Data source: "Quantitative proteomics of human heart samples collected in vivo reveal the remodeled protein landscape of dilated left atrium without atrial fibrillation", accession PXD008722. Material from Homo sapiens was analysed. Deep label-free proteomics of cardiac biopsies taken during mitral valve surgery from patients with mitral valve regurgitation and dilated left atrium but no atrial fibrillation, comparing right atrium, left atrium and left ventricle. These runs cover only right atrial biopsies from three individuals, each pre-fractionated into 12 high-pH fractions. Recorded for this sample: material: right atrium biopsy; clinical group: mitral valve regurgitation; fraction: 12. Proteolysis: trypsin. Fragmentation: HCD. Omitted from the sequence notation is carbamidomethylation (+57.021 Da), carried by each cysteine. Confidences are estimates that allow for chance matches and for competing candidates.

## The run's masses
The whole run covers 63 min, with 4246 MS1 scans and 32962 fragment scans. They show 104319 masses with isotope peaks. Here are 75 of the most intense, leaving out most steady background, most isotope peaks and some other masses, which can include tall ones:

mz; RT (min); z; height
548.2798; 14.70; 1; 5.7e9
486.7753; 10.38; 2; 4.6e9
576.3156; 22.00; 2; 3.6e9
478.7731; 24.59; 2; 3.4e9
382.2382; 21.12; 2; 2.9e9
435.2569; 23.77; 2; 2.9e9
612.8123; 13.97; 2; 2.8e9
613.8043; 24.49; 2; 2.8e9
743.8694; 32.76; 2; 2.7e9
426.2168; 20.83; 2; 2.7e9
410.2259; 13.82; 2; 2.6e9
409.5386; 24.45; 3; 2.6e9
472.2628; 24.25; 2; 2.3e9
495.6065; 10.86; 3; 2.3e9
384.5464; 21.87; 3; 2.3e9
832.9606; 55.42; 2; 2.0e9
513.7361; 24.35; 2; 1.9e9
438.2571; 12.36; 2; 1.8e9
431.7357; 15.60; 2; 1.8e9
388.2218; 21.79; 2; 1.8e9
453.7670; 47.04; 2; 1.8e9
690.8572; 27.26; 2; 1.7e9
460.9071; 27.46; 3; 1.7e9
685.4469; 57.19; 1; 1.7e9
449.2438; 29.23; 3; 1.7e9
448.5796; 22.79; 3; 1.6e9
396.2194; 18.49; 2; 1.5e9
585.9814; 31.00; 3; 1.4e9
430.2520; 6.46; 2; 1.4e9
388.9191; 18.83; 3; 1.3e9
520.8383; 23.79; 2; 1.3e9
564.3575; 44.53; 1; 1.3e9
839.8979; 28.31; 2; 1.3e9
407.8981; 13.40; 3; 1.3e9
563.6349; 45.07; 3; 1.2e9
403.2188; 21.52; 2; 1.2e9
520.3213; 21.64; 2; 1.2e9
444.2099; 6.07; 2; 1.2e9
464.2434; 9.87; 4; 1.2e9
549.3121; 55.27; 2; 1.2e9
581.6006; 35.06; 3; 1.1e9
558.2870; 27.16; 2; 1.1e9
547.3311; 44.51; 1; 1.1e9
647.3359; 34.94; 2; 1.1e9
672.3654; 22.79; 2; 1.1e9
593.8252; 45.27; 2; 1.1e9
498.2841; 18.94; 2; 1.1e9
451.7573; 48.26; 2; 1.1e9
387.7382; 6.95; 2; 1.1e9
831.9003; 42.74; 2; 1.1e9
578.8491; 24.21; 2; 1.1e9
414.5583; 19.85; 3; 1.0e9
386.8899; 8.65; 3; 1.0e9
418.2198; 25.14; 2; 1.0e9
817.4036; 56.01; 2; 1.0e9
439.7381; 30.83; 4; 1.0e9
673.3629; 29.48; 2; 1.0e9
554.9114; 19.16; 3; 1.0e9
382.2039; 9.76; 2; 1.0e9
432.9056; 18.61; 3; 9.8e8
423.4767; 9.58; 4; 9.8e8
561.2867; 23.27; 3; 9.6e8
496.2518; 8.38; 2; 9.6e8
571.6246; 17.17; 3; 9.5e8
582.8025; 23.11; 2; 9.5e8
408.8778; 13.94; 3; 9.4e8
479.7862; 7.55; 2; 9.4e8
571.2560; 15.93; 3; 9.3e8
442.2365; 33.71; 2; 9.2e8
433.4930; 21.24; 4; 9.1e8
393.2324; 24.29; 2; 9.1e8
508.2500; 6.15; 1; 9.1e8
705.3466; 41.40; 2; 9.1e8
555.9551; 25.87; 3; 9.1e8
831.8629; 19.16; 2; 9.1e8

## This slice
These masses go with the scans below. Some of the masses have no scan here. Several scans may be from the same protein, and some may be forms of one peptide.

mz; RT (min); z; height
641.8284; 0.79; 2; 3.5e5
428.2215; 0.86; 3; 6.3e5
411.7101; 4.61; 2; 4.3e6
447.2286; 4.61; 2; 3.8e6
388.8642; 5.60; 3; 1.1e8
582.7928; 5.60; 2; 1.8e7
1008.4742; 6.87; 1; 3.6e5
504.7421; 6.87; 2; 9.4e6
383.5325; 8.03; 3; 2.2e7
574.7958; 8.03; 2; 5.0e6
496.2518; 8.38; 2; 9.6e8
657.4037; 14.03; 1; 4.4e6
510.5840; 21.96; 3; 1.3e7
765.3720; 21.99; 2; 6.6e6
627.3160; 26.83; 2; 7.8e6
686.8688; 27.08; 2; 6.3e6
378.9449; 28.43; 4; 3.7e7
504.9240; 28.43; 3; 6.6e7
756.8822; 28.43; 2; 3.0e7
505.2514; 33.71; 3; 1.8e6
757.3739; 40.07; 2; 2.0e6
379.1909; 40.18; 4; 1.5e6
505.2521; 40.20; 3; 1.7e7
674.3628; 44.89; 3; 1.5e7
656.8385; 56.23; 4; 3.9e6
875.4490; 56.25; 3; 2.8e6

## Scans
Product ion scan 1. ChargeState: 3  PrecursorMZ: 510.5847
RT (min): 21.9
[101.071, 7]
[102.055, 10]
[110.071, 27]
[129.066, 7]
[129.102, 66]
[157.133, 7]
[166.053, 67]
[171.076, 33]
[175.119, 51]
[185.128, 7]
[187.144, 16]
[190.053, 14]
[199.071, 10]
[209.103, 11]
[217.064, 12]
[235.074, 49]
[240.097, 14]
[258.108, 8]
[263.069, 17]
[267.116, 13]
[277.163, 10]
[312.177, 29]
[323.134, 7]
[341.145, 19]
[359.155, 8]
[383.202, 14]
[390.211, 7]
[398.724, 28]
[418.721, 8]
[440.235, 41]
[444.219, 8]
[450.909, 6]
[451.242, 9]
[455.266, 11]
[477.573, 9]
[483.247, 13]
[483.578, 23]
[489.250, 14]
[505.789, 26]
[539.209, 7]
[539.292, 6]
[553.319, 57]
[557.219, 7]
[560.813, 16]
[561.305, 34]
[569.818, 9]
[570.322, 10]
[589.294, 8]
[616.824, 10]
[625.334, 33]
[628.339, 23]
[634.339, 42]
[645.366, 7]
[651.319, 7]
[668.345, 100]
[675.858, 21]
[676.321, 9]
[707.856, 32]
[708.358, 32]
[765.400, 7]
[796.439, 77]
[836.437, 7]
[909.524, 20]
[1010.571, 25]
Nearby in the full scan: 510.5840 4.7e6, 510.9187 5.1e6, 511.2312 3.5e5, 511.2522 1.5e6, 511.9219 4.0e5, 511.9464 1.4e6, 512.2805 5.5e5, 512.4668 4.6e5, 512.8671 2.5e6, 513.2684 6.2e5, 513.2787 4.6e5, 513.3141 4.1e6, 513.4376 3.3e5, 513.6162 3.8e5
Peak assignments: y(1) +R (175.119), y(2) +H (312.177), y(3) +Q (440.235), y(4) +L (553.319), y(4)^2 (277.163), y(5) +D (668.345), y(6) +K (796.439), y(6)^2 (398.724), y(7) +I (909.524), y(7)^2 (455.266), y(8) +T (1010.571), y(8)^2 (505.789), y(9)^2 +Q (569.818), y(10)^2 +E (634.339), y(11)^2 +M(+15.99) (707.856), b(2) +N(+0.98)M(+15.99) (263.069), y(5)-NH3 (651.319), y(6)-NH3^2 (390.211), y(9)-H2O^2 (560.813), y(9)-NH3^2 (561.305), y(10)-H2O^2 (625.334), y(11)-CH4SO^2 (675.858), b(2)-CH4SO (199.071), b(5)-CH4SO (557.219), a(2) (235.074), p-CH4SO^3 (489.250), internal-EQ-H2O (240.097), internal-EQ (258.108), internal-EQT-H2O (341.145), internal-EQT (359.155), Q immonium (101.071), E immonium (102.055), H immonium (110.071), y(9)^2 M+1 (570.322), y(11)^2 M+1 (708.358)
Peptide candidates:
* N(+0.98)M(+15.99)EQTIKDLQHR (confidence 99%)
Protein: Myosin-6 (MYH6, P13533) (or a close relative)

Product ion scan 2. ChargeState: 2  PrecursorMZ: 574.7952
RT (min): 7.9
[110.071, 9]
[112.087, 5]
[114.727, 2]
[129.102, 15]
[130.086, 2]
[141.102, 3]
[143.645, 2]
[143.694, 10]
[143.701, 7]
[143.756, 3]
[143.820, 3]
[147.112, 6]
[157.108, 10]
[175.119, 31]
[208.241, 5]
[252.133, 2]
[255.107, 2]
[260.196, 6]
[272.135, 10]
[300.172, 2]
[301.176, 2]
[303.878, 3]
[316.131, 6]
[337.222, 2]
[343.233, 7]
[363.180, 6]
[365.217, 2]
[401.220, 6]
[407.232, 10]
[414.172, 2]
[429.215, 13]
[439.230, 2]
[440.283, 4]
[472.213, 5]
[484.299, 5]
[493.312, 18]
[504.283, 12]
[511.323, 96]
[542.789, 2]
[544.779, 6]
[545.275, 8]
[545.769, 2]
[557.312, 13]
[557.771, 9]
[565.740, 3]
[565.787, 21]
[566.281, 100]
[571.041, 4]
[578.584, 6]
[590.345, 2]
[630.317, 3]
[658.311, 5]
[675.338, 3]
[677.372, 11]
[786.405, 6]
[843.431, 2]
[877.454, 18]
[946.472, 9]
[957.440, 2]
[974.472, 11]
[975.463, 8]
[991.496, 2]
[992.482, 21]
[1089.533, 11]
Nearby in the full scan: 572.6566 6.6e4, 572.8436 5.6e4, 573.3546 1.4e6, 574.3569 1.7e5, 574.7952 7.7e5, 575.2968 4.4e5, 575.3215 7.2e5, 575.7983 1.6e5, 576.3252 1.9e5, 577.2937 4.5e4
Peak assignments: y(1) +R (175.119), y(3) +GM (363.180), y(5) +VK (590.345), y(6) +S (677.372), y(8) +AE (877.454), y(8)^2 (439.230), y(9) +N(+0.98) (992.482), b(2) +RN(+0.98) (272.135), b(4) +AE (472.213), b(6) +SV (658.311), b(7) +K (786.405), b(8) +G (843.431), b(9) +M (974.472), y(1)-H2O (157.108), y(9)-NH3 (975.463), b(2)-NH3 (255.107), b(9)-NH3 (957.440), a(6) (630.317), a(9) (946.472), p-H2O^2 (565.787), p-NH3^2 (566.281), R-NH3 immonium (112.087)
Peptide candidates:
* RN(+0.98)AESVKGMR (confidence 99%)
Protein: Myosin-6 (MYH6, P13533) (or a close relative)

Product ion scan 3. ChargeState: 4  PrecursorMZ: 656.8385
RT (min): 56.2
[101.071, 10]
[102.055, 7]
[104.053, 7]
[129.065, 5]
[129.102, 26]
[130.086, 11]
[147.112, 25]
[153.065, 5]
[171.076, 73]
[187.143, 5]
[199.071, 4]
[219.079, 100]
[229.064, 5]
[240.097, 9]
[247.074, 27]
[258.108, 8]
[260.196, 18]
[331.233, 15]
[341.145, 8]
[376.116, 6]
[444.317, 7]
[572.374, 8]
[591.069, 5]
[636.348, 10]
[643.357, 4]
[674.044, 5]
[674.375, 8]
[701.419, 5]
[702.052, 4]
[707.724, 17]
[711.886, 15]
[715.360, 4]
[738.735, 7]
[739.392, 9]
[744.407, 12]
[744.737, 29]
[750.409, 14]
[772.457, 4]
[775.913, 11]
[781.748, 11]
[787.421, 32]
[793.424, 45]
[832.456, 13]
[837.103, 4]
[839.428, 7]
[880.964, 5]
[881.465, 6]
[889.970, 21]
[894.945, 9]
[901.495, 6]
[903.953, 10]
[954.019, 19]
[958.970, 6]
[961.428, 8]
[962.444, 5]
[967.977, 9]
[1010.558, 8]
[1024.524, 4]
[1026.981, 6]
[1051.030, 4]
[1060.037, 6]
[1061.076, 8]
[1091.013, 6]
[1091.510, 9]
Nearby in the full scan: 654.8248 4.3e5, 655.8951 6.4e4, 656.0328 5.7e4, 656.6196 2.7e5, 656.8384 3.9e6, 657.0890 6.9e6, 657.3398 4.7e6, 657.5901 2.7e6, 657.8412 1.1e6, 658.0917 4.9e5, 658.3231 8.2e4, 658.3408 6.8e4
Peak assignments: y(1) +K (147.112), y(2) +L (260.196), y(3) +A (331.233), y(4) +I (444.317), y(5) +Q (572.374), y(6) +E (701.419), y(7) +A (772.457), y(8) +E (901.495), y(11)^2 +RLD (643.357), y(12)^2 +H (711.886), y(13)^2 +Q (775.913), y(14)^2 +L (832.456), y(15)^2 +D (889.970), y(16)^2 +K (954.019), y(16)^3 (636.348), y(17)^2 +I (1010.558), y(17)^3 (674.044), y(18)^2 +T (1061.076), y(18)^3 (707.724), y(19)^3 +Q (750.409), y(20)^3 +E (793.424), y(21)^3 +M (837.103), b(2) +N(+0.98)M (247.074), b(3) +E (376.116), b(8) (961.428), b(17)^2 (1026.981), b(18)^2 +Q (1091.013), y(1)-H2O (129.102), y(1)-NH3 (130.086), y(15)-H2O^2 (880.964), y(15)-NH3^2 (881.465), b(2)-H2O (229.064), a(2) (219.079), internal-EQ-H2O (240.097), internal-EQ (258.108), Q immonium (101.071), E immonium (102.055), M immonium (104.053), y(17)^3 M+1 (674.375), b(18)^2 M+1 (1091.510)
Peptide candidates:
* N(+0.98)MEQTIKDLQHRLDEAEQIALK (confidence 98%)
Protein: Myosin-6 (MYH6, P13533) (or a close relative)

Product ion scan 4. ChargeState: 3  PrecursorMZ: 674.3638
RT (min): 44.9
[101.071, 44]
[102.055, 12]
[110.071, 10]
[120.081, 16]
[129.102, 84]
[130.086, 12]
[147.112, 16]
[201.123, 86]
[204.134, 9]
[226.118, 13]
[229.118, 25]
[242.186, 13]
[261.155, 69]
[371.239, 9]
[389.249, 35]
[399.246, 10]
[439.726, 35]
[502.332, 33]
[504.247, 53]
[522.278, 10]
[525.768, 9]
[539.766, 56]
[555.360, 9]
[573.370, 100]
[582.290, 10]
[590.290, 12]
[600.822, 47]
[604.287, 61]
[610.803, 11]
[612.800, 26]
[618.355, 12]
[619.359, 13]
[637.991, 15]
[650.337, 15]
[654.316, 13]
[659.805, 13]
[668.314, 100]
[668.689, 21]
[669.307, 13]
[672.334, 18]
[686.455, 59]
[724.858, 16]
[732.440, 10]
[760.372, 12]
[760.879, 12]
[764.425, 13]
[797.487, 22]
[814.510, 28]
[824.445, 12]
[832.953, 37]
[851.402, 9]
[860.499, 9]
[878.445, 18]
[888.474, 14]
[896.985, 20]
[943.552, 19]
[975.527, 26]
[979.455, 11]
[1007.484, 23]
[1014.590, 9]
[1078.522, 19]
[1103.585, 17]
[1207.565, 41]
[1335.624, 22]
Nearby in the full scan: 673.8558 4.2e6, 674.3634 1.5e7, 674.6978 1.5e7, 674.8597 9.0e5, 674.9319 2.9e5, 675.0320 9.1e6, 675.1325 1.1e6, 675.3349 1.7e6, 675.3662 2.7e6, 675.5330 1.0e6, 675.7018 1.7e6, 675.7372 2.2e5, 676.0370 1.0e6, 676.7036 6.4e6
Peak assignments: y(1) +K (147.112), y(2) +G (204.134), y(3) +G (261.155), y(4) +K (389.249), y(5) +L (502.332), y(6) +A (573.370), y(7) +L (686.455), y(8) +Q (814.510), y(9) +E (943.552), y(10) +A (1014.590), y(14)^2 (764.425), y(15)^2 +H (832.953), y(16)^2 +Q (896.985), b(2) +DL (229.118), b(5) +QHR (650.337), b(7) +LD (878.445), b(7)^2 (439.726), b(8) +E (1007.484), b(8)^2 (504.247), b(9) +A (1078.522), b(9)^2 (539.766), b(10) +E (1207.565), b(10)^2 (604.287), b(11) +Q (1335.624), b(11)^2 (668.314), b(12)^2 +L (724.858), b(13)^2 +A (760.372), y(1)-H2O (129.102), y(1)-NH3 (130.086), y(4)-H2O (371.239), y(8)-NH3 (797.487), y(8)-NH3^2 (399.246), y(15)-NH3^2 (824.445), y(16)-NH3^2 (888.474), b(11)-NH3^2 (659.805), a(2) (201.123), p-NH3^3 (668.689), internal-LK (242.186), internal-HRLD (522.278), Q immonium (101.071), E immonium (102.055), H immonium (110.071), b(13)^2 M+1 (760.879)
Peptide candidates:
* DLQHRLDEAEQLALKGGK (confidence 50%)
* DLQHRLDEAEQIALKGGK (confidence 50%)
Protein: Myosin-6 (MYH6, P13533) (or a close relative)

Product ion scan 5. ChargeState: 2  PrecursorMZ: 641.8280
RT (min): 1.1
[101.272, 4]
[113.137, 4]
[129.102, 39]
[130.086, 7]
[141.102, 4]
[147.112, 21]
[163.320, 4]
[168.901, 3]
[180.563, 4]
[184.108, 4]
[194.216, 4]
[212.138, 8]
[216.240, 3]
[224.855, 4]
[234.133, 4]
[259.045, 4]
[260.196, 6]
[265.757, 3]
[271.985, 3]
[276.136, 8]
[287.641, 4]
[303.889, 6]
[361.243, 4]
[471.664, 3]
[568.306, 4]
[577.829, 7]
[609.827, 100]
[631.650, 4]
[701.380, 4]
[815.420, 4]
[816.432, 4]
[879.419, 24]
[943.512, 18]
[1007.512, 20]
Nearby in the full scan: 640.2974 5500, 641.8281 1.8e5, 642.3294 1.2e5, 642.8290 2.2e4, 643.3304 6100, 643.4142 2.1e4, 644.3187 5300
Peak assignments: y(1) +K (147.112), y(2) +I (260.196), y(3) +T (361.243), y(7) (879.419), y(8) +K (1007.512), y(9)^2 +K (568.306), b(2) +M(+15.99)K (276.136), y(1)-H2O (129.102), y(1)-NH3 (130.086), y(6)-CH4SO (701.380), y(7)-CH4SO (815.420), y(8)-CH4SO (943.512), b(2)-CH4SO (212.138), p-CH4SO^2 (609.827)
Peptide candidates:
* M(+15.99)KKNM(+15.99)EQTIK (confidence 99%)
Protein: Myosin-6 (MYH6, P13533) (or a close relative)

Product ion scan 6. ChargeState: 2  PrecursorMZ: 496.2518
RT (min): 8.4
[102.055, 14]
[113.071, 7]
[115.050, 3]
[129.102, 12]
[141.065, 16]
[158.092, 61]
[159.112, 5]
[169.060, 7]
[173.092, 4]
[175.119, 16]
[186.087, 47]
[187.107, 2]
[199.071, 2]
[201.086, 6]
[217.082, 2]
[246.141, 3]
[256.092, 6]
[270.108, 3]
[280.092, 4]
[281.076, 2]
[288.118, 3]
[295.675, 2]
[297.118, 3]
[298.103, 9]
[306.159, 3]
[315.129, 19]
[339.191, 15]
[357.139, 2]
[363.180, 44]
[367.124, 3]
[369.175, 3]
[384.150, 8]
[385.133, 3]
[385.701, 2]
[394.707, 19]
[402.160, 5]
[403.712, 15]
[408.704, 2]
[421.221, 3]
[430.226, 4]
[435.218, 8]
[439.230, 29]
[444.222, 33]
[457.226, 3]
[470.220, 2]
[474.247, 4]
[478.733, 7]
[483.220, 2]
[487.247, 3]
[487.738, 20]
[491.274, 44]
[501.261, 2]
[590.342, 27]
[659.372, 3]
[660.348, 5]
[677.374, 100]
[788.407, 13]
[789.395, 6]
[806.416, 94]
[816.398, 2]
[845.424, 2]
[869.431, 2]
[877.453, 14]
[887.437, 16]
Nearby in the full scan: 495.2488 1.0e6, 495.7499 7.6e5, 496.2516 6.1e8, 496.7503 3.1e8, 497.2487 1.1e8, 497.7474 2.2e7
Against scan 2, this peptide measures about 157.09 Da lighter. The peaks in common include scan 2's y(1), y(3), y(5), y(6), y(8) and y(8)^2. Moved by the same mass: scan 2's b(4) to 315.129 (b(3) here).
Peak assignments: y(1) +R (175.119), y(2) +M (306.159), y(3) +G (363.180), y(4) +K (491.274), y(4)^2 (246.141), y(5) +V (590.342), y(5)^2 (295.675), y(6) +S (677.374), y(6)^2 (339.191), y(7) +E (806.416), y(7)^2 (403.712), y(8) +A (877.453), y(8)^2 (439.230), b(2) +NA (186.087), b(3) +E (315.129), b(4) +S (402.160), y(4)-NH3 (474.247), y(6)-NH3 (660.348), y(7)-H2O (788.407), y(7)-NH3 (789.395), y(7)-H2O^2 (394.707), y(8)-H2O^2 (430.226), b(2)-NH3 (169.060), b(3)-H2O (297.118), b(3)-NH3 (298.103), b(4)-H2O (384.150), b(4)-NH3 (385.133), b(5)-H2O (483.220), a(2) (158.092), p-H2O^2 (487.247), p-NH3^2 (487.738), internal-SV-CO (159.112), internal-AE-CO (173.092), internal-SV (187.107), internal-ES-H2O (199.071), internal-AE (201.086), internal-ES (217.082), internal-AES-H2O (270.108), internal-AES (288.118), E immonium (102.055)
Peptide candidates:
* NAESVKGMR (confidence 99%)
Protein: Myosin-6 (MYH6, P13533) (or a close relative)

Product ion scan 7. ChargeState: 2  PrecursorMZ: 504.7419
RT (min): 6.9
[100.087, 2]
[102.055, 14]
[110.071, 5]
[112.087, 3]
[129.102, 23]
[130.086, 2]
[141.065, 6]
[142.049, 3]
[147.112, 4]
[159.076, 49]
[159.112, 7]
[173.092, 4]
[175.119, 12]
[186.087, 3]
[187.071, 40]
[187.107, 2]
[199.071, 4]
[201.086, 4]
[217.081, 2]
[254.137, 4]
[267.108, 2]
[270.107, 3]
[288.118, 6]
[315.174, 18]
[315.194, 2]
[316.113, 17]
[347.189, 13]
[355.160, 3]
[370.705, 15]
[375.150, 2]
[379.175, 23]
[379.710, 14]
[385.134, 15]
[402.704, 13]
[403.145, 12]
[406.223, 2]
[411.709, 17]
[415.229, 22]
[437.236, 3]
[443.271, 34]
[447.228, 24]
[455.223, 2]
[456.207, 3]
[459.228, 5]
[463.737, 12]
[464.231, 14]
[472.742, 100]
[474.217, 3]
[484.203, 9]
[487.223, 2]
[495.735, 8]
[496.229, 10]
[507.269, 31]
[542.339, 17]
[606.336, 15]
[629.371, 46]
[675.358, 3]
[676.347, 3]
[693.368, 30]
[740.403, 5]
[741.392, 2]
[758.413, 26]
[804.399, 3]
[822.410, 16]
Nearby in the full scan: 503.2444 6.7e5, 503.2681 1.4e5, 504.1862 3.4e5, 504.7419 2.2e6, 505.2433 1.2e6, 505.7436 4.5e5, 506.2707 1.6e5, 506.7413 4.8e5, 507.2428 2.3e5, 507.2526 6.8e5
Peak assignments: y(1) +R (175.119), y(3) +GM(+15.99) (379.175), y(4) +K (507.269), y(4)^2 (254.137), y(5) +V (606.336), y(6) +S (693.368), y(6)^2 (347.189), y(7) +E (822.410), y(7)^2 (411.709), y(8)^2 +A (447.228), b(2) +N(+0.98)A (187.071), b(3) +E (316.113), b(4) +S (403.145), y(3)-CH4SO (315.174), y(4)-CH4SO (443.271), y(5)-CH4SO (542.339), y(6)-CH4SO (629.371), y(6)-H2O (675.358), y(6)-NH3 (676.347), y(7)-CH4SO (758.413), y(7)-H2O (804.399), y(7)-CH4SO^2 (379.710), y(7)-H2O^2 (402.704), y(8)-CH4SO^2 (415.229), b(4)-H2O (385.134), b(5)-H2O (484.203), a(2) (159.076), a(3) (288.118), a(4) (375.150), p-CH4SO^2 (472.742), p-H2O^2 (495.735), p-NH3^2 (496.229), internal-SV-CO (159.112), internal-AE-CO (173.092), internal-SV (187.107), internal-ES-H2O (199.071), internal-AE (201.086), internal-ES (217.081), E immonium (102.055), R-NH3 immonium (112.087)
Peptide candidates:
* N(+0.98)AESVKGM(+15.99)R (confidence 99%)
Protein: Myosin-6 (MYH6, P13533) (or a close relative)

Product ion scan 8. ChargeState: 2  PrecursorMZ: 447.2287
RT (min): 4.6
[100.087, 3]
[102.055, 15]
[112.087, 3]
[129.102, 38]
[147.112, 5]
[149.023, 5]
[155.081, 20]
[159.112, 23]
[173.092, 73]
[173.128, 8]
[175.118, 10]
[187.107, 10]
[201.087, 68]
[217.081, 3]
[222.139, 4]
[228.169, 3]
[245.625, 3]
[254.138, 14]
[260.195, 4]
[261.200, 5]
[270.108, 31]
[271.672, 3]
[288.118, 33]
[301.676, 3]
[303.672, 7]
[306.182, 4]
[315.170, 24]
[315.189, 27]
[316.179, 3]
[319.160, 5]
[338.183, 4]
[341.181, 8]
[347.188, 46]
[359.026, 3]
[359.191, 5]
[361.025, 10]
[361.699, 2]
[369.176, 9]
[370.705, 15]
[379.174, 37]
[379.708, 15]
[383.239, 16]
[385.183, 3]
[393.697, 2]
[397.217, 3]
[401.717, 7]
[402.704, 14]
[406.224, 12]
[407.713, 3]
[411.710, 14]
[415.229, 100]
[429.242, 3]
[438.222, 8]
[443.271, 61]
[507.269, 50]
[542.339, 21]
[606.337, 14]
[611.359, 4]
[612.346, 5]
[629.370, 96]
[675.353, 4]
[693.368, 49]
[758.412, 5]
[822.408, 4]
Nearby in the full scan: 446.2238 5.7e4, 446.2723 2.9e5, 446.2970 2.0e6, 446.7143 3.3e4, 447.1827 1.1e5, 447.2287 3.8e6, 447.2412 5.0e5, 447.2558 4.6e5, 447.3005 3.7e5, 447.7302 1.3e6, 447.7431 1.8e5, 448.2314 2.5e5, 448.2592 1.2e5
Relative to scan 7, this peptide measures about 115.03 Da lighter. The peaks in common include that scan's y(3), y(4), y(4)^2, y(5), y(6), y(6)^2, y(7) and y(7)^2. Moved by the same mass: that scan's b(3) to 201.087 (b(2) here), b(4) to 288.118 (b(3) here).
Peak assignments: y(1) +R (175.118), y(3) +GM(+15.99) (379.174), y(4) +K (507.269), y(4)^2 (254.138), y(5) +V (606.337), y(5)^2 (303.672), y(6) +S (693.368), y(6)^2 (347.188), y(7) +E (822.408), y(7)^2 (411.710), b(2) +AE (201.087), b(3) +S (288.118), y(4)-CH4SO (443.271), y(4)-CH4SO^2 (222.139), y(4)-NH3^2 (245.625), y(5)-CH4SO (542.339), y(5)-CH4SO^2 (271.672), y(6)-CH4SO (629.370), y(6)-H2O (675.353), y(6)-CH4SO^2 (315.189), y(6)-H2O^2 (338.183), y(7)-CH4SO (758.412), y(7)-CH4SO^2 (379.708), y(7)-H2O^2 (402.704), b(3)-H2O (270.108), b(4)-H2O (369.176), a(2) (173.092), p-CH4SO^2 (415.229), p-H2O^2 (438.222), internal-SV-CO (159.112), internal-SV (187.107), internal-ES (217.081), internal-VK (228.169), E immonium (102.055), R-NH3 immonium (112.087)
Peptide candidates:
* AESVKGM(+15.99)R (confidence 99%)
Protein: Myosin-6 (MYH6, P13533) (or a close relative)

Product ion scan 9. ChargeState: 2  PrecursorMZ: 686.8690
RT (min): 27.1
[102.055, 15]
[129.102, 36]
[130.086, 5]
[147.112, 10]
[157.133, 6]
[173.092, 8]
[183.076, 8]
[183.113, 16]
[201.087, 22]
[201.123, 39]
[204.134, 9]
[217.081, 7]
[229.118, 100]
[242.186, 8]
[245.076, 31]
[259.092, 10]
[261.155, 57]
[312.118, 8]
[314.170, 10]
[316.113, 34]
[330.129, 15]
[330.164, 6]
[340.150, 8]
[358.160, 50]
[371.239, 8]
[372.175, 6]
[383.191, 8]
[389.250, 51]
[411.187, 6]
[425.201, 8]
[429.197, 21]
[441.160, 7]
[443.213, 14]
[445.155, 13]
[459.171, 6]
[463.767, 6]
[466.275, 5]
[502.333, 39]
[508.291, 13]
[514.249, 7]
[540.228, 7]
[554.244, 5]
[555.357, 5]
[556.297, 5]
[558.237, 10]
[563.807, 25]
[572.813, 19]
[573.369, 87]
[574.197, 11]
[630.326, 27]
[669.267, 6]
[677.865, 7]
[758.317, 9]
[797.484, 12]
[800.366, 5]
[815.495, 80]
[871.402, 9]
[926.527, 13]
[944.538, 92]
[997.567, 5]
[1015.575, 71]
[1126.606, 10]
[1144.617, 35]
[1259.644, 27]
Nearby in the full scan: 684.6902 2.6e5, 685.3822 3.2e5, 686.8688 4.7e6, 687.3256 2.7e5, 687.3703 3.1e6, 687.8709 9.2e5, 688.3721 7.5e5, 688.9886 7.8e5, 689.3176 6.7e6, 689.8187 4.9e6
Peak assignments: y(1) +K (147.112), y(2) +G (204.134), y(3) +G (261.155), y(4) +K (389.250), y(5) +L (502.333), y(6) +A (573.369), y(8) +Q(+0.98)L (815.495), y(9) +E (944.538), y(10) +A (1015.575), y(10)^2 (508.291), y(11) +E (1144.617), y(11)^2 (572.813), y(12) +D (1259.644), y(12)^2 (630.326), b(2) +LD (229.118), b(3) +E (358.160), b(4) +A (429.197), b(5) +E (558.237), b(7) +Q(+0.98)L (800.366), b(8) +A (871.402), y(1)-H2O (129.102), y(1)-NH3 (130.086), y(4)-H2O (371.239), y(9)-H2O (926.527), y(9)-H2O^2 (463.767), y(10)-H2O (997.567), y(11)-H2O (1126.606), y(11)-H2O^2 (563.807), b(3)-H2O (340.150), b(4)-H2O (411.187), b(5)-H2O (540.228), b(6)-H2O (669.267), a(2) (201.123), a(3) (330.164), p-H2O^2 (677.865), internal-EA-CO (173.092), internal-EA-H2O (183.076), internal-EA (201.087), internal-DE-CO (217.081), internal-LK (242.186), internal-DE (245.076), internal-EQ(+0.98) (259.092), internal-EAE-H2O (312.118), internal-Q(+0.98)LA (314.170), internal-DEA (316.113), internal-EAE (330.129), internal-EQ(+0.98)L (372.175), internal-AEQ(+0.98)L (443.213), internal-DEAE (445.155), internal-EAEQ(+0.98) (459.171), E immonium (102.055)
Peptide candidates:
* LDEAEQ(+0.98)LALKGGK (confidence 50%)
* LDEAEQ(+0.98)IALKGGK (confidence 50%)
Protein: Myosin-6 (MYH6, P13533) (or a close relative)

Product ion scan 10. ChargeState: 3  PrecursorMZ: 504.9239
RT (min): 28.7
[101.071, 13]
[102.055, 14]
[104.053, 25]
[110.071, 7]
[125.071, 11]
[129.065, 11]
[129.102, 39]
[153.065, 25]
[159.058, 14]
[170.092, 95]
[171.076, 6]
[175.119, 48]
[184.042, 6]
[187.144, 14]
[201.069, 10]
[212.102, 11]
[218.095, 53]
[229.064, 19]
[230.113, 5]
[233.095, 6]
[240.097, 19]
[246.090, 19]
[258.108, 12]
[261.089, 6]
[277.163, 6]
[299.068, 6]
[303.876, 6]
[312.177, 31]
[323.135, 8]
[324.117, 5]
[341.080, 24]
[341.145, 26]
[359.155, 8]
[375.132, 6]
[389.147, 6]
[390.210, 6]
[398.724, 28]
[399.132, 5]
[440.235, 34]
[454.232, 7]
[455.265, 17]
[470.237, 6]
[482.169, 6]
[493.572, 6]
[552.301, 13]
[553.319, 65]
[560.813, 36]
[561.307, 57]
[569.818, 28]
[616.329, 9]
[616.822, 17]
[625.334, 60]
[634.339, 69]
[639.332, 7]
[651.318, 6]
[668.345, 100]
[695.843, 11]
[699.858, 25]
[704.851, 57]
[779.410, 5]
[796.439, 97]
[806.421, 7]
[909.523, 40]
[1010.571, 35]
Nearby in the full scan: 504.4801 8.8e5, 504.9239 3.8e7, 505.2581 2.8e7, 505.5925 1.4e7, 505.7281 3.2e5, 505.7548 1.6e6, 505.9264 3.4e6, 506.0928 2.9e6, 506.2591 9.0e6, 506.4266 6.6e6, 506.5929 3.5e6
Against scan 1, this peptide measures about 16.98 Da lighter. The peaks in common include that scan's y(5), y(6), y(6)^2, y(7), y(7)^2, y(8), y(9)^2 and y(10)^2. Moved by the same mass: scan 1's b(2) to 246.090.
Peak assignments: y(1) +R (175.119), y(2) +H (312.177), y(3) +Q (440.235), y(4) +L (553.319), y(4)^2 (277.163), y(5) +D (668.345), y(6) +K (796.439), y(6)^2 (398.724), y(7) +I (909.523), y(7)^2 (455.265), y(8) +T (1010.571), y(9)^2 +Q (569.818), y(10)^2 +E (634.339), y(11)^2 +M (699.858), b(2) +NM (246.090), b(3) +E (375.132), y(5)-NH3 (651.318), y(6)-NH3 (779.410), y(6)-NH3^2 (390.210), y(9)-H2O^2 (560.813), y(9)-NH3^2 (561.307), y(10)-H2O^2 (625.334), b(2)-NH3 (229.064), a(2) (218.095), internal-QT-H2O (212.102), internal-QT (230.113), internal-ME-CO (233.095), internal-EQ-H2O (240.097), internal-EQ (258.108), internal-ME (261.089), internal-EQT-H2O (341.145), internal-EQT (359.155), internal-MEQ (389.147), Q immonium (101.071), E immonium (102.055), M immonium (104.053), H immonium (110.071)
Peptide candidates:
* NMEQTIKDLQHR (confidence 99%)
Protein: Myosin-6 (MYH6, P13533) (or a close relative)

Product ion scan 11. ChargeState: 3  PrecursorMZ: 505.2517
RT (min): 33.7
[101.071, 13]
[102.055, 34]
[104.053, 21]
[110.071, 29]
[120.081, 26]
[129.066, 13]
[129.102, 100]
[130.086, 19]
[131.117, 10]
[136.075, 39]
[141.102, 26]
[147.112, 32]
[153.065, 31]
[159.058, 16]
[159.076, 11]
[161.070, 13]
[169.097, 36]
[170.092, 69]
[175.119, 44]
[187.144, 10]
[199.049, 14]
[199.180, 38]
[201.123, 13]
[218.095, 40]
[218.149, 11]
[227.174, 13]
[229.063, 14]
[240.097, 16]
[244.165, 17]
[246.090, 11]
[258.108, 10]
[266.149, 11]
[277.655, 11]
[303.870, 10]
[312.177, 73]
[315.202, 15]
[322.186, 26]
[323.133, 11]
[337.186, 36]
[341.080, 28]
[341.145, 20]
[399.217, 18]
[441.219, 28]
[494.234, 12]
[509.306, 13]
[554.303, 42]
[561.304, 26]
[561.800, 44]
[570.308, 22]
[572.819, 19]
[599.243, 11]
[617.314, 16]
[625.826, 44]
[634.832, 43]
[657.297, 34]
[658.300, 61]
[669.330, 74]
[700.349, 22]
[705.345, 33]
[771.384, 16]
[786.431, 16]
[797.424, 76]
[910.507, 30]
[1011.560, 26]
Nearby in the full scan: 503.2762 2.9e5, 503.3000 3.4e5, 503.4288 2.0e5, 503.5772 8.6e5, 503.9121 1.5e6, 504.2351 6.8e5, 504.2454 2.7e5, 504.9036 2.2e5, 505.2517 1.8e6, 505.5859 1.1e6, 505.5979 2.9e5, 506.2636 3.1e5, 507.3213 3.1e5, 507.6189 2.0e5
Compared with scan 10, the neutral mass is about 0.98 Da heavier. Shared peaks include that scan's b(2), y(1) and y(2). Shifted by that mass, divided by the ion's charge: that scan's y(3) to 441.219, y(4) to 554.303, y(4)^2 to 277.655, y(5) to 669.330, y(6) to 797.424.
Peak assignments: y(1) +R (175.119), y(2) +H (312.177), y(3) +Q(+0.98) (441.219), y(4) +L (554.303), y(4)^2 (277.655), y(5) +D (669.330), y(6) +K (797.424), y(6)^2 (399.217), y(7) +I (910.507), y(8) +T (1011.560), y(9)^2 +Q (570.308), y(10)^2 +E (634.832), y(11)^2 +M (700.349), b(2) +NM (246.090), y(9)-H2O^2 (561.304), y(9)-NH3^2 (561.800), y(10)-H2O^2 (625.826), b(2)-NH3 (229.063), a(2) (218.095), internal-EQ-H2O (240.097), internal-EQ (258.108), Q immonium (101.071), E immonium (102.055), M immonium (104.053), H immonium (110.071)
Peptide candidates:
* NMEQTIKDLQ(+0.98)HR (confidence 99%)
Protein: Myosin-6 (MYH6, P13533) (or a close relative)

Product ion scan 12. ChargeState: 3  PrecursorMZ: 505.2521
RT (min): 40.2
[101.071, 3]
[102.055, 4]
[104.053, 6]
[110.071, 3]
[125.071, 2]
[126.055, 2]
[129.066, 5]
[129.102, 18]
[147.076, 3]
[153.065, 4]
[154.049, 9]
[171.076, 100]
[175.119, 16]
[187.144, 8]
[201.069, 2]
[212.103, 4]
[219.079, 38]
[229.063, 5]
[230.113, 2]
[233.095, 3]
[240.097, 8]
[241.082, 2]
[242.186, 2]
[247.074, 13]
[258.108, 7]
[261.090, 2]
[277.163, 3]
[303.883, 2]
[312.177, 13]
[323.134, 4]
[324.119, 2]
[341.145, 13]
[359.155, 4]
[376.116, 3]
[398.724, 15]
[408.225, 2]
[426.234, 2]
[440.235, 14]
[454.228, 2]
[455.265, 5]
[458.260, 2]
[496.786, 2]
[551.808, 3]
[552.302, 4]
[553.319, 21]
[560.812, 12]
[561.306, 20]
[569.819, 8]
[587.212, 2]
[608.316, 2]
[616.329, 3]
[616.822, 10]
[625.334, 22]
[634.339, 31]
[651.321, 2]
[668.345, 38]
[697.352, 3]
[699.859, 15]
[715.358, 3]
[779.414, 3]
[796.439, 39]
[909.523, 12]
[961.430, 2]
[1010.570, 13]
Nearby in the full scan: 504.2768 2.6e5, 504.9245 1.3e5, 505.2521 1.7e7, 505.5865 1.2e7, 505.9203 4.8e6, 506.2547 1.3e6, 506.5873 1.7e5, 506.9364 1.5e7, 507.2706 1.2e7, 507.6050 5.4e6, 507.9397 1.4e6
Relative to scan 10, this peptide measures about 0.98 Da heavier. The peaks in common include that scan's y(6), y(6)^2, y(7), y(7)^2, y(8), y(9)^2, y(10)^2 and y(11)^2. Moved by the same mass: scan 10's b(2) to 247.074, b(3) to 376.116.
Peak assignments: y(1) +R (175.119), y(2) +H (312.177), y(3) +Q (440.235), y(4) +L (553.319), y(4)^2 (277.163), y(5) +D (668.345), y(6) +K (796.439), y(6)^2 (398.724), y(7) +I (909.523), y(7)^2 (455.265), y(8) +T (1010.570), y(9)^2 +Q (569.819), y(10)^2 +E (634.339), y(11)^2 +M (699.859), b(2) +N(+0.98)M (247.074), b(3) +E (376.116), b(8) (961.430), y(5)-NH3 (651.321), y(6)-NH3 (779.414), y(8)-H2O^2 (496.786), y(9)-H2O^2 (560.812), y(9)-NH3^2 (561.306), y(10)-H2O^2 (625.334), b(2)-H2O (229.063), b(5)-H2O (587.212), a(2) (219.079), internal-QT-H2O (212.103), internal-QT (230.113), internal-ME-CO (233.095), internal-EQ-H2O (240.097), internal-IK (242.186), internal-EQ (258.108), internal-ME (261.090), internal-EQT-H2O (341.145), internal-EQT (359.155), internal-TIKD (458.260), Q immonium (101.071), E immonium (102.055), M immonium (104.053), H immonium (110.071)
Peptide candidates:
* N(+0.98)MEQTIKDLQHR (confidence 99%)
Protein: Myosin-6 (MYH6, P13533) (or a close relative)

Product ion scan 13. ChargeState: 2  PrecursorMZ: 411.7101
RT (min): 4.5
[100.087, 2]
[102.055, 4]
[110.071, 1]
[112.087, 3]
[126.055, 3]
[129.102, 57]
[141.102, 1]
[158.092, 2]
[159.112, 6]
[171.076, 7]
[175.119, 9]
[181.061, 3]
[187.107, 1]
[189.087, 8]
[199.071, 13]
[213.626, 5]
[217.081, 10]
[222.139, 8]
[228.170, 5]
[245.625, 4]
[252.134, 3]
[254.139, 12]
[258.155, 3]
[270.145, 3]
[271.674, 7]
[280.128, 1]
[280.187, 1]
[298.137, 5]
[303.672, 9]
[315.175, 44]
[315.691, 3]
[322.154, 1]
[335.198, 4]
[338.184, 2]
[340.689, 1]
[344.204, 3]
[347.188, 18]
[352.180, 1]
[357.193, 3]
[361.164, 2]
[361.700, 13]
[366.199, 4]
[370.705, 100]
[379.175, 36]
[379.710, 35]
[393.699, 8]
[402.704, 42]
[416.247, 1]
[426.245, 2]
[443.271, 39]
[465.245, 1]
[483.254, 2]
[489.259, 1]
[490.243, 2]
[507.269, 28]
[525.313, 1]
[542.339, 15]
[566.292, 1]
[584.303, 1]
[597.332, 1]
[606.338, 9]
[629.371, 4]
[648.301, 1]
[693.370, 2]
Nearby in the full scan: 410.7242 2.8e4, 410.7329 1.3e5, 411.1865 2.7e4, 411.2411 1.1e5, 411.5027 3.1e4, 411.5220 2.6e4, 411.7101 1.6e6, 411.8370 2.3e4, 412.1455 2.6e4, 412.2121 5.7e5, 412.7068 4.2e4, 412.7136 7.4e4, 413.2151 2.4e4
Relative to scan 8, this peptide measures about 71.04 Da lighter. The two peak together, so the shorter may have broken off the longer in the ion source. The peaks in common include that scan's y(1), y(3), y(4), y(4)^2, y(5), y(5)^2, y(6) and y(6)^2. Moved by the same mass: that scan's b(3) to 217.081 (b(2) here).
Peak assignments: y(1) +R (175.119), y(2) +M(+15.99) (322.154), y(3) +G (379.175), y(4) +K (507.269), y(4)^2 (254.139), y(5) +V (606.338), y(5)^2 (303.672), y(6) +S (693.370), y(6)^2 (347.188), b(2) +ES (217.081), b(6) (648.301), y(1)-NH3 (158.092), y(2)-CH4SO (258.155), y(3)-CH4SO (315.175), y(3)-H2O (361.164), y(4)-CH4SO (443.271), y(4)-H2O (489.259), y(4)-NH3 (490.243), y(4)-CH4SO^2 (222.139), y(4)-NH3^2 (245.625), y(5)-CH4SO (542.339), y(5)-CH4SO^2 (271.674), y(6)-CH4SO (629.371), y(6)-H2O^2 (338.184), b(2)-H2O (199.071), b(3)-H2O (298.137), b(5)-H2O (483.254), b(6)-CH4SO (584.303), a(1) (102.055), a(2) (189.087), p-CH4SO^2 (379.710), p-H2O^2 (402.704), R-NH3 immonium (112.087)
Peptide candidates:
* ESVKGM(+15.99)R (confidence 99%)
Protein: Myosin-6 (MYH6, P13533) (or a close relative)

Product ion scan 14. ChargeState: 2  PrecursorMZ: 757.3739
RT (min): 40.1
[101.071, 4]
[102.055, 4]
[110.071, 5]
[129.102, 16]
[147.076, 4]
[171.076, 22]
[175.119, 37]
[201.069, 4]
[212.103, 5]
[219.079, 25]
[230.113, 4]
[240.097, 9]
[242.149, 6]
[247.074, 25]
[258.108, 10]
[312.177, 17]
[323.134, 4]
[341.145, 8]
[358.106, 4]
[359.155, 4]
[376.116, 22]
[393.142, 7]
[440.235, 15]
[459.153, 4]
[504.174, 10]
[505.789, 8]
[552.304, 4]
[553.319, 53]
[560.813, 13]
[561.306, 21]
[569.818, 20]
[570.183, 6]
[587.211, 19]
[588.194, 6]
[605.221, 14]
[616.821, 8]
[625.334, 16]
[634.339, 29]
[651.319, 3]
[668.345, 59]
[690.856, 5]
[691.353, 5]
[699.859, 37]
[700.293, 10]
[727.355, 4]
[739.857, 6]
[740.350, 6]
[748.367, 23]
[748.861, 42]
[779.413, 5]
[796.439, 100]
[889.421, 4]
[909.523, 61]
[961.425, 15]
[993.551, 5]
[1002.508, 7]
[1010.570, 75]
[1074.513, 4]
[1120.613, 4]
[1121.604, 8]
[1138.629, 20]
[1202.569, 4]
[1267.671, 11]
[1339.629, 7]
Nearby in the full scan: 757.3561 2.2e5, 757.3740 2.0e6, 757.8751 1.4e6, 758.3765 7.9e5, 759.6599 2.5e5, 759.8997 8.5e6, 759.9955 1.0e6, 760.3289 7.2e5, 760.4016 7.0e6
Same neutral mass as scan 12, in a different charge state and at about the same time. Shared peaks include scan 12's y(4), y(5), y(6), y(7), y(8), y(9)^2, y(10)^2 and y(11)^2.
Peak assignments: y(1) +R (175.119), y(2) +H (312.177), y(3) +Q (440.235), y(4) +L (553.319), y(5) +D (668.345), y(6) +K (796.439), y(7) +I (909.523), y(8) +T (1010.570), y(8)^2 (505.789), y(9) +Q (1138.629), y(9)^2 (569.818), y(10) +E (1267.671), y(10)^2 (634.339), y(11)^2 +M (699.859), b(2) +N(+0.98)M (247.074), b(3) +E (376.116), b(4) +Q (504.174), b(5) +T (605.221), b(8) +IKD (961.425), b(9) +L (1074.513), b(10) +Q (1202.569), b(11) +H (1339.629), y(5)-NH3 (651.319), y(6)-NH3 (779.413), y(8)-NH3 (993.551), y(9)-H2O (1120.613), y(9)-NH3 (1121.604), y(9)-H2O^2 (560.813), y(9)-NH3^2 (561.306), y(10)-H2O^2 (625.334), y(11)-H2O^2 (690.856), y(11)-NH3^2 (691.353), b(3)-H2O (358.106), b(5)-H2O (587.211), b(5)-NH3 (588.194), b(6)-H2O (700.293), a(2) (219.079), p-H2O^2 (748.367), p-NH3^2 (748.861), internal-QT-H2O (212.103), internal-QT (230.113), internal-EQ-H2O (240.097), internal-LQ (242.149), internal-EQ (258.108), internal-EQT-H2O (341.145), internal-EQT (359.155), Q immonium (101.071), E immonium (102.055), H immonium (110.071)
Peptide candidates:
* N(+0.98)MEQTIKDLQHR (confidence 99%)
Protein: Myosin-6 (MYH6, P13533) (or a close relative)

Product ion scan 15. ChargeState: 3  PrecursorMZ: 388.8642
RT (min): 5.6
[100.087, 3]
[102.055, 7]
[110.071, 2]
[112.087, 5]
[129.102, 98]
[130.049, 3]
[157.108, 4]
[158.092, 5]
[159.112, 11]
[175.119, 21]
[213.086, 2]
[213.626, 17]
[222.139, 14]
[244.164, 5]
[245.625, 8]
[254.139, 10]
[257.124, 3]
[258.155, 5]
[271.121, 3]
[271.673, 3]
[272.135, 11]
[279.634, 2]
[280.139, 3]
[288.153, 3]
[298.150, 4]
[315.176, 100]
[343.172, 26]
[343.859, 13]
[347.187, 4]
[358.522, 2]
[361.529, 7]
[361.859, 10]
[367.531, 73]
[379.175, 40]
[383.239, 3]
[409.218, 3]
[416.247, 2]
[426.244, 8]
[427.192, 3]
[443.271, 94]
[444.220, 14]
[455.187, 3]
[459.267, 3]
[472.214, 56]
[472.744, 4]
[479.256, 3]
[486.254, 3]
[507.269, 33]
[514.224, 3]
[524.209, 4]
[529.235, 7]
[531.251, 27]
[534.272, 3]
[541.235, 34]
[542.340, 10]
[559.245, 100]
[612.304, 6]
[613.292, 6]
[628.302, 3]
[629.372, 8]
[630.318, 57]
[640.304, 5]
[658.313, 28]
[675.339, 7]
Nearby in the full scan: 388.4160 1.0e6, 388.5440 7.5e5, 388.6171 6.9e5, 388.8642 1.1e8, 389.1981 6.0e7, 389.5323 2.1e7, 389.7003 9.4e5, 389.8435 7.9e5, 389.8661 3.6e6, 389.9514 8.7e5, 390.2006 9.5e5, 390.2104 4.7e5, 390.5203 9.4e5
Compared with scan 2, this peptide measures about 15.99 Da heavier. Recurring here: that scan's b(2), b(4), b(6) and y(1). Shifted by that mass: scan 2's y(3) to 379.175.
Peak assignments: y(1) +R (175.119), y(3) +GM(+15.99) (379.175), y(4) +K (507.269), y(4)^2 (254.139), y(6)^2 +SV (347.187), b(2) +RN(+0.98) (272.135), b(3) +A (343.172), b(4) +E (472.214), b(5) +S (559.245), b(6) +V (658.313), y(1)-H2O (157.108), y(1)-NH3 (158.092), y(2)-CH4SO (258.155), y(4)-CH4SO (443.271), y(4)-CH4SO^2 (222.139), y(4)-NH3^2 (245.625), y(5)-CH4SO (542.340), y(6)-CH4SO (629.372), b(4)-NH3 (455.187), b(5)-H2O (541.235), b(5)-H2O^2 (271.121), b(6)-H2O (640.304), a(3) (315.176), a(4) (444.220), a(5) (531.251), a(6) (630.318), p-CH4SO^3 (367.531), E immonium (102.055), R-NH3 immonium (112.087)
Peptide candidates:
* RN(+0.98)AESVKGM(+15.99)R (confidence 99%)
Protein: Myosin-6 (MYH6, P13533) (or a close relative)

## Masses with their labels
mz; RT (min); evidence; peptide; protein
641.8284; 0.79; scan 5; M(+15.99)KKNM(+15.99)EQTIK; MYH6 (or a close relative)
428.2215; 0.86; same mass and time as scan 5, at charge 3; M(+15.99)KKNM(+15.99)EQTIK; MYH6 (or a close relative)
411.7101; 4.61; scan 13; ESVKGM(+15.99)R; MYH6 (or a close relative)
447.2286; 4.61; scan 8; AESVKGM(+15.99)R; MYH6 (or a close relative)
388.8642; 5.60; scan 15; RN(+0.98)AESVKGM(+15.99)R; MYH6 (or a close relative)
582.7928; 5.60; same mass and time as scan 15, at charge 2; RN(+0.98)AESVKGM(+15.99)R; MYH6 (or a close relative)
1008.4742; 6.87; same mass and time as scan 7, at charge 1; N(+0.98)AESVKGM(+15.99)R; MYH6 (or a close relative)
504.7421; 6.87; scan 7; N(+0.98)AESVKGM(+15.99)R; MYH6 (or a close relative)
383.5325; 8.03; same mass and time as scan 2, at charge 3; RN(+0.98)AESVKGMR; MYH6 (or a close relative)
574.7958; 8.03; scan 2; RN(+0.98)AESVKGMR; MYH6 (or a close relative)
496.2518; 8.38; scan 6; NAESVKGMR; MYH6 (or a close relative)
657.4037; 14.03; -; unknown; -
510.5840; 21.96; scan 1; N(+0.98)M(+15.99)EQTIKDLQHR; MYH6 (or a close relative)
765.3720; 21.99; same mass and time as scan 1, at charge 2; N(+0.98)M(+15.99)EQTIKDLQHR; MYH6 (or a close relative)
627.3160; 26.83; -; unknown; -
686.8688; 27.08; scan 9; LDEAEQ(+0.98)LALKGGK (I or L uncertain); MYH6 (or a close relative)
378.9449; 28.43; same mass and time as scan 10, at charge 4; NMEQTIKDLQHR; MYH6 (or a close relative)
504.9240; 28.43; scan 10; NMEQTIKDLQHR; MYH6 (or a close relative)
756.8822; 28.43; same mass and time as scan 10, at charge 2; NMEQTIKDLQHR; MYH6 (or a close relative)
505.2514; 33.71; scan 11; NMEQTIKDLQ(+0.98)HR; MYH6 (or a close relative)
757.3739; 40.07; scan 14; N(+0.98)MEQTIKDLQHR; MYH6 (or a close relative)
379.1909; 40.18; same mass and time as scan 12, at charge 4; N(+0.98)MEQTIKDLQHR; MYH6 (or a close relative)
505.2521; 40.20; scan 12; N(+0.98)MEQTIKDLQHR; MYH6 (or a close relative)
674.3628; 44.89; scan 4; DLQHRLDEAEQLALKGGK (I or L uncertain); MYH6 (or a close relative)
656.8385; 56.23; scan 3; N(+0.98)MEQTIKDLQHRLDEAEQIALK; MYH6 (or a close relative)
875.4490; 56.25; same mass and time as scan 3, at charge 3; N(+0.98)MEQTIKDLQHRLDEAEQIALK; MYH6 (or a close relative)

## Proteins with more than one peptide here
- Scans 1, 2, 3, 4, 5, 6, 7, 8, 9, 10, 11, 12, 13, 14 and 15: 9 peptides of Myosin-6 (MYH6, P13533). These scans cover residues 1784-1811 and 1834-1843 of its 1939 residues. Each could also come from a close relative.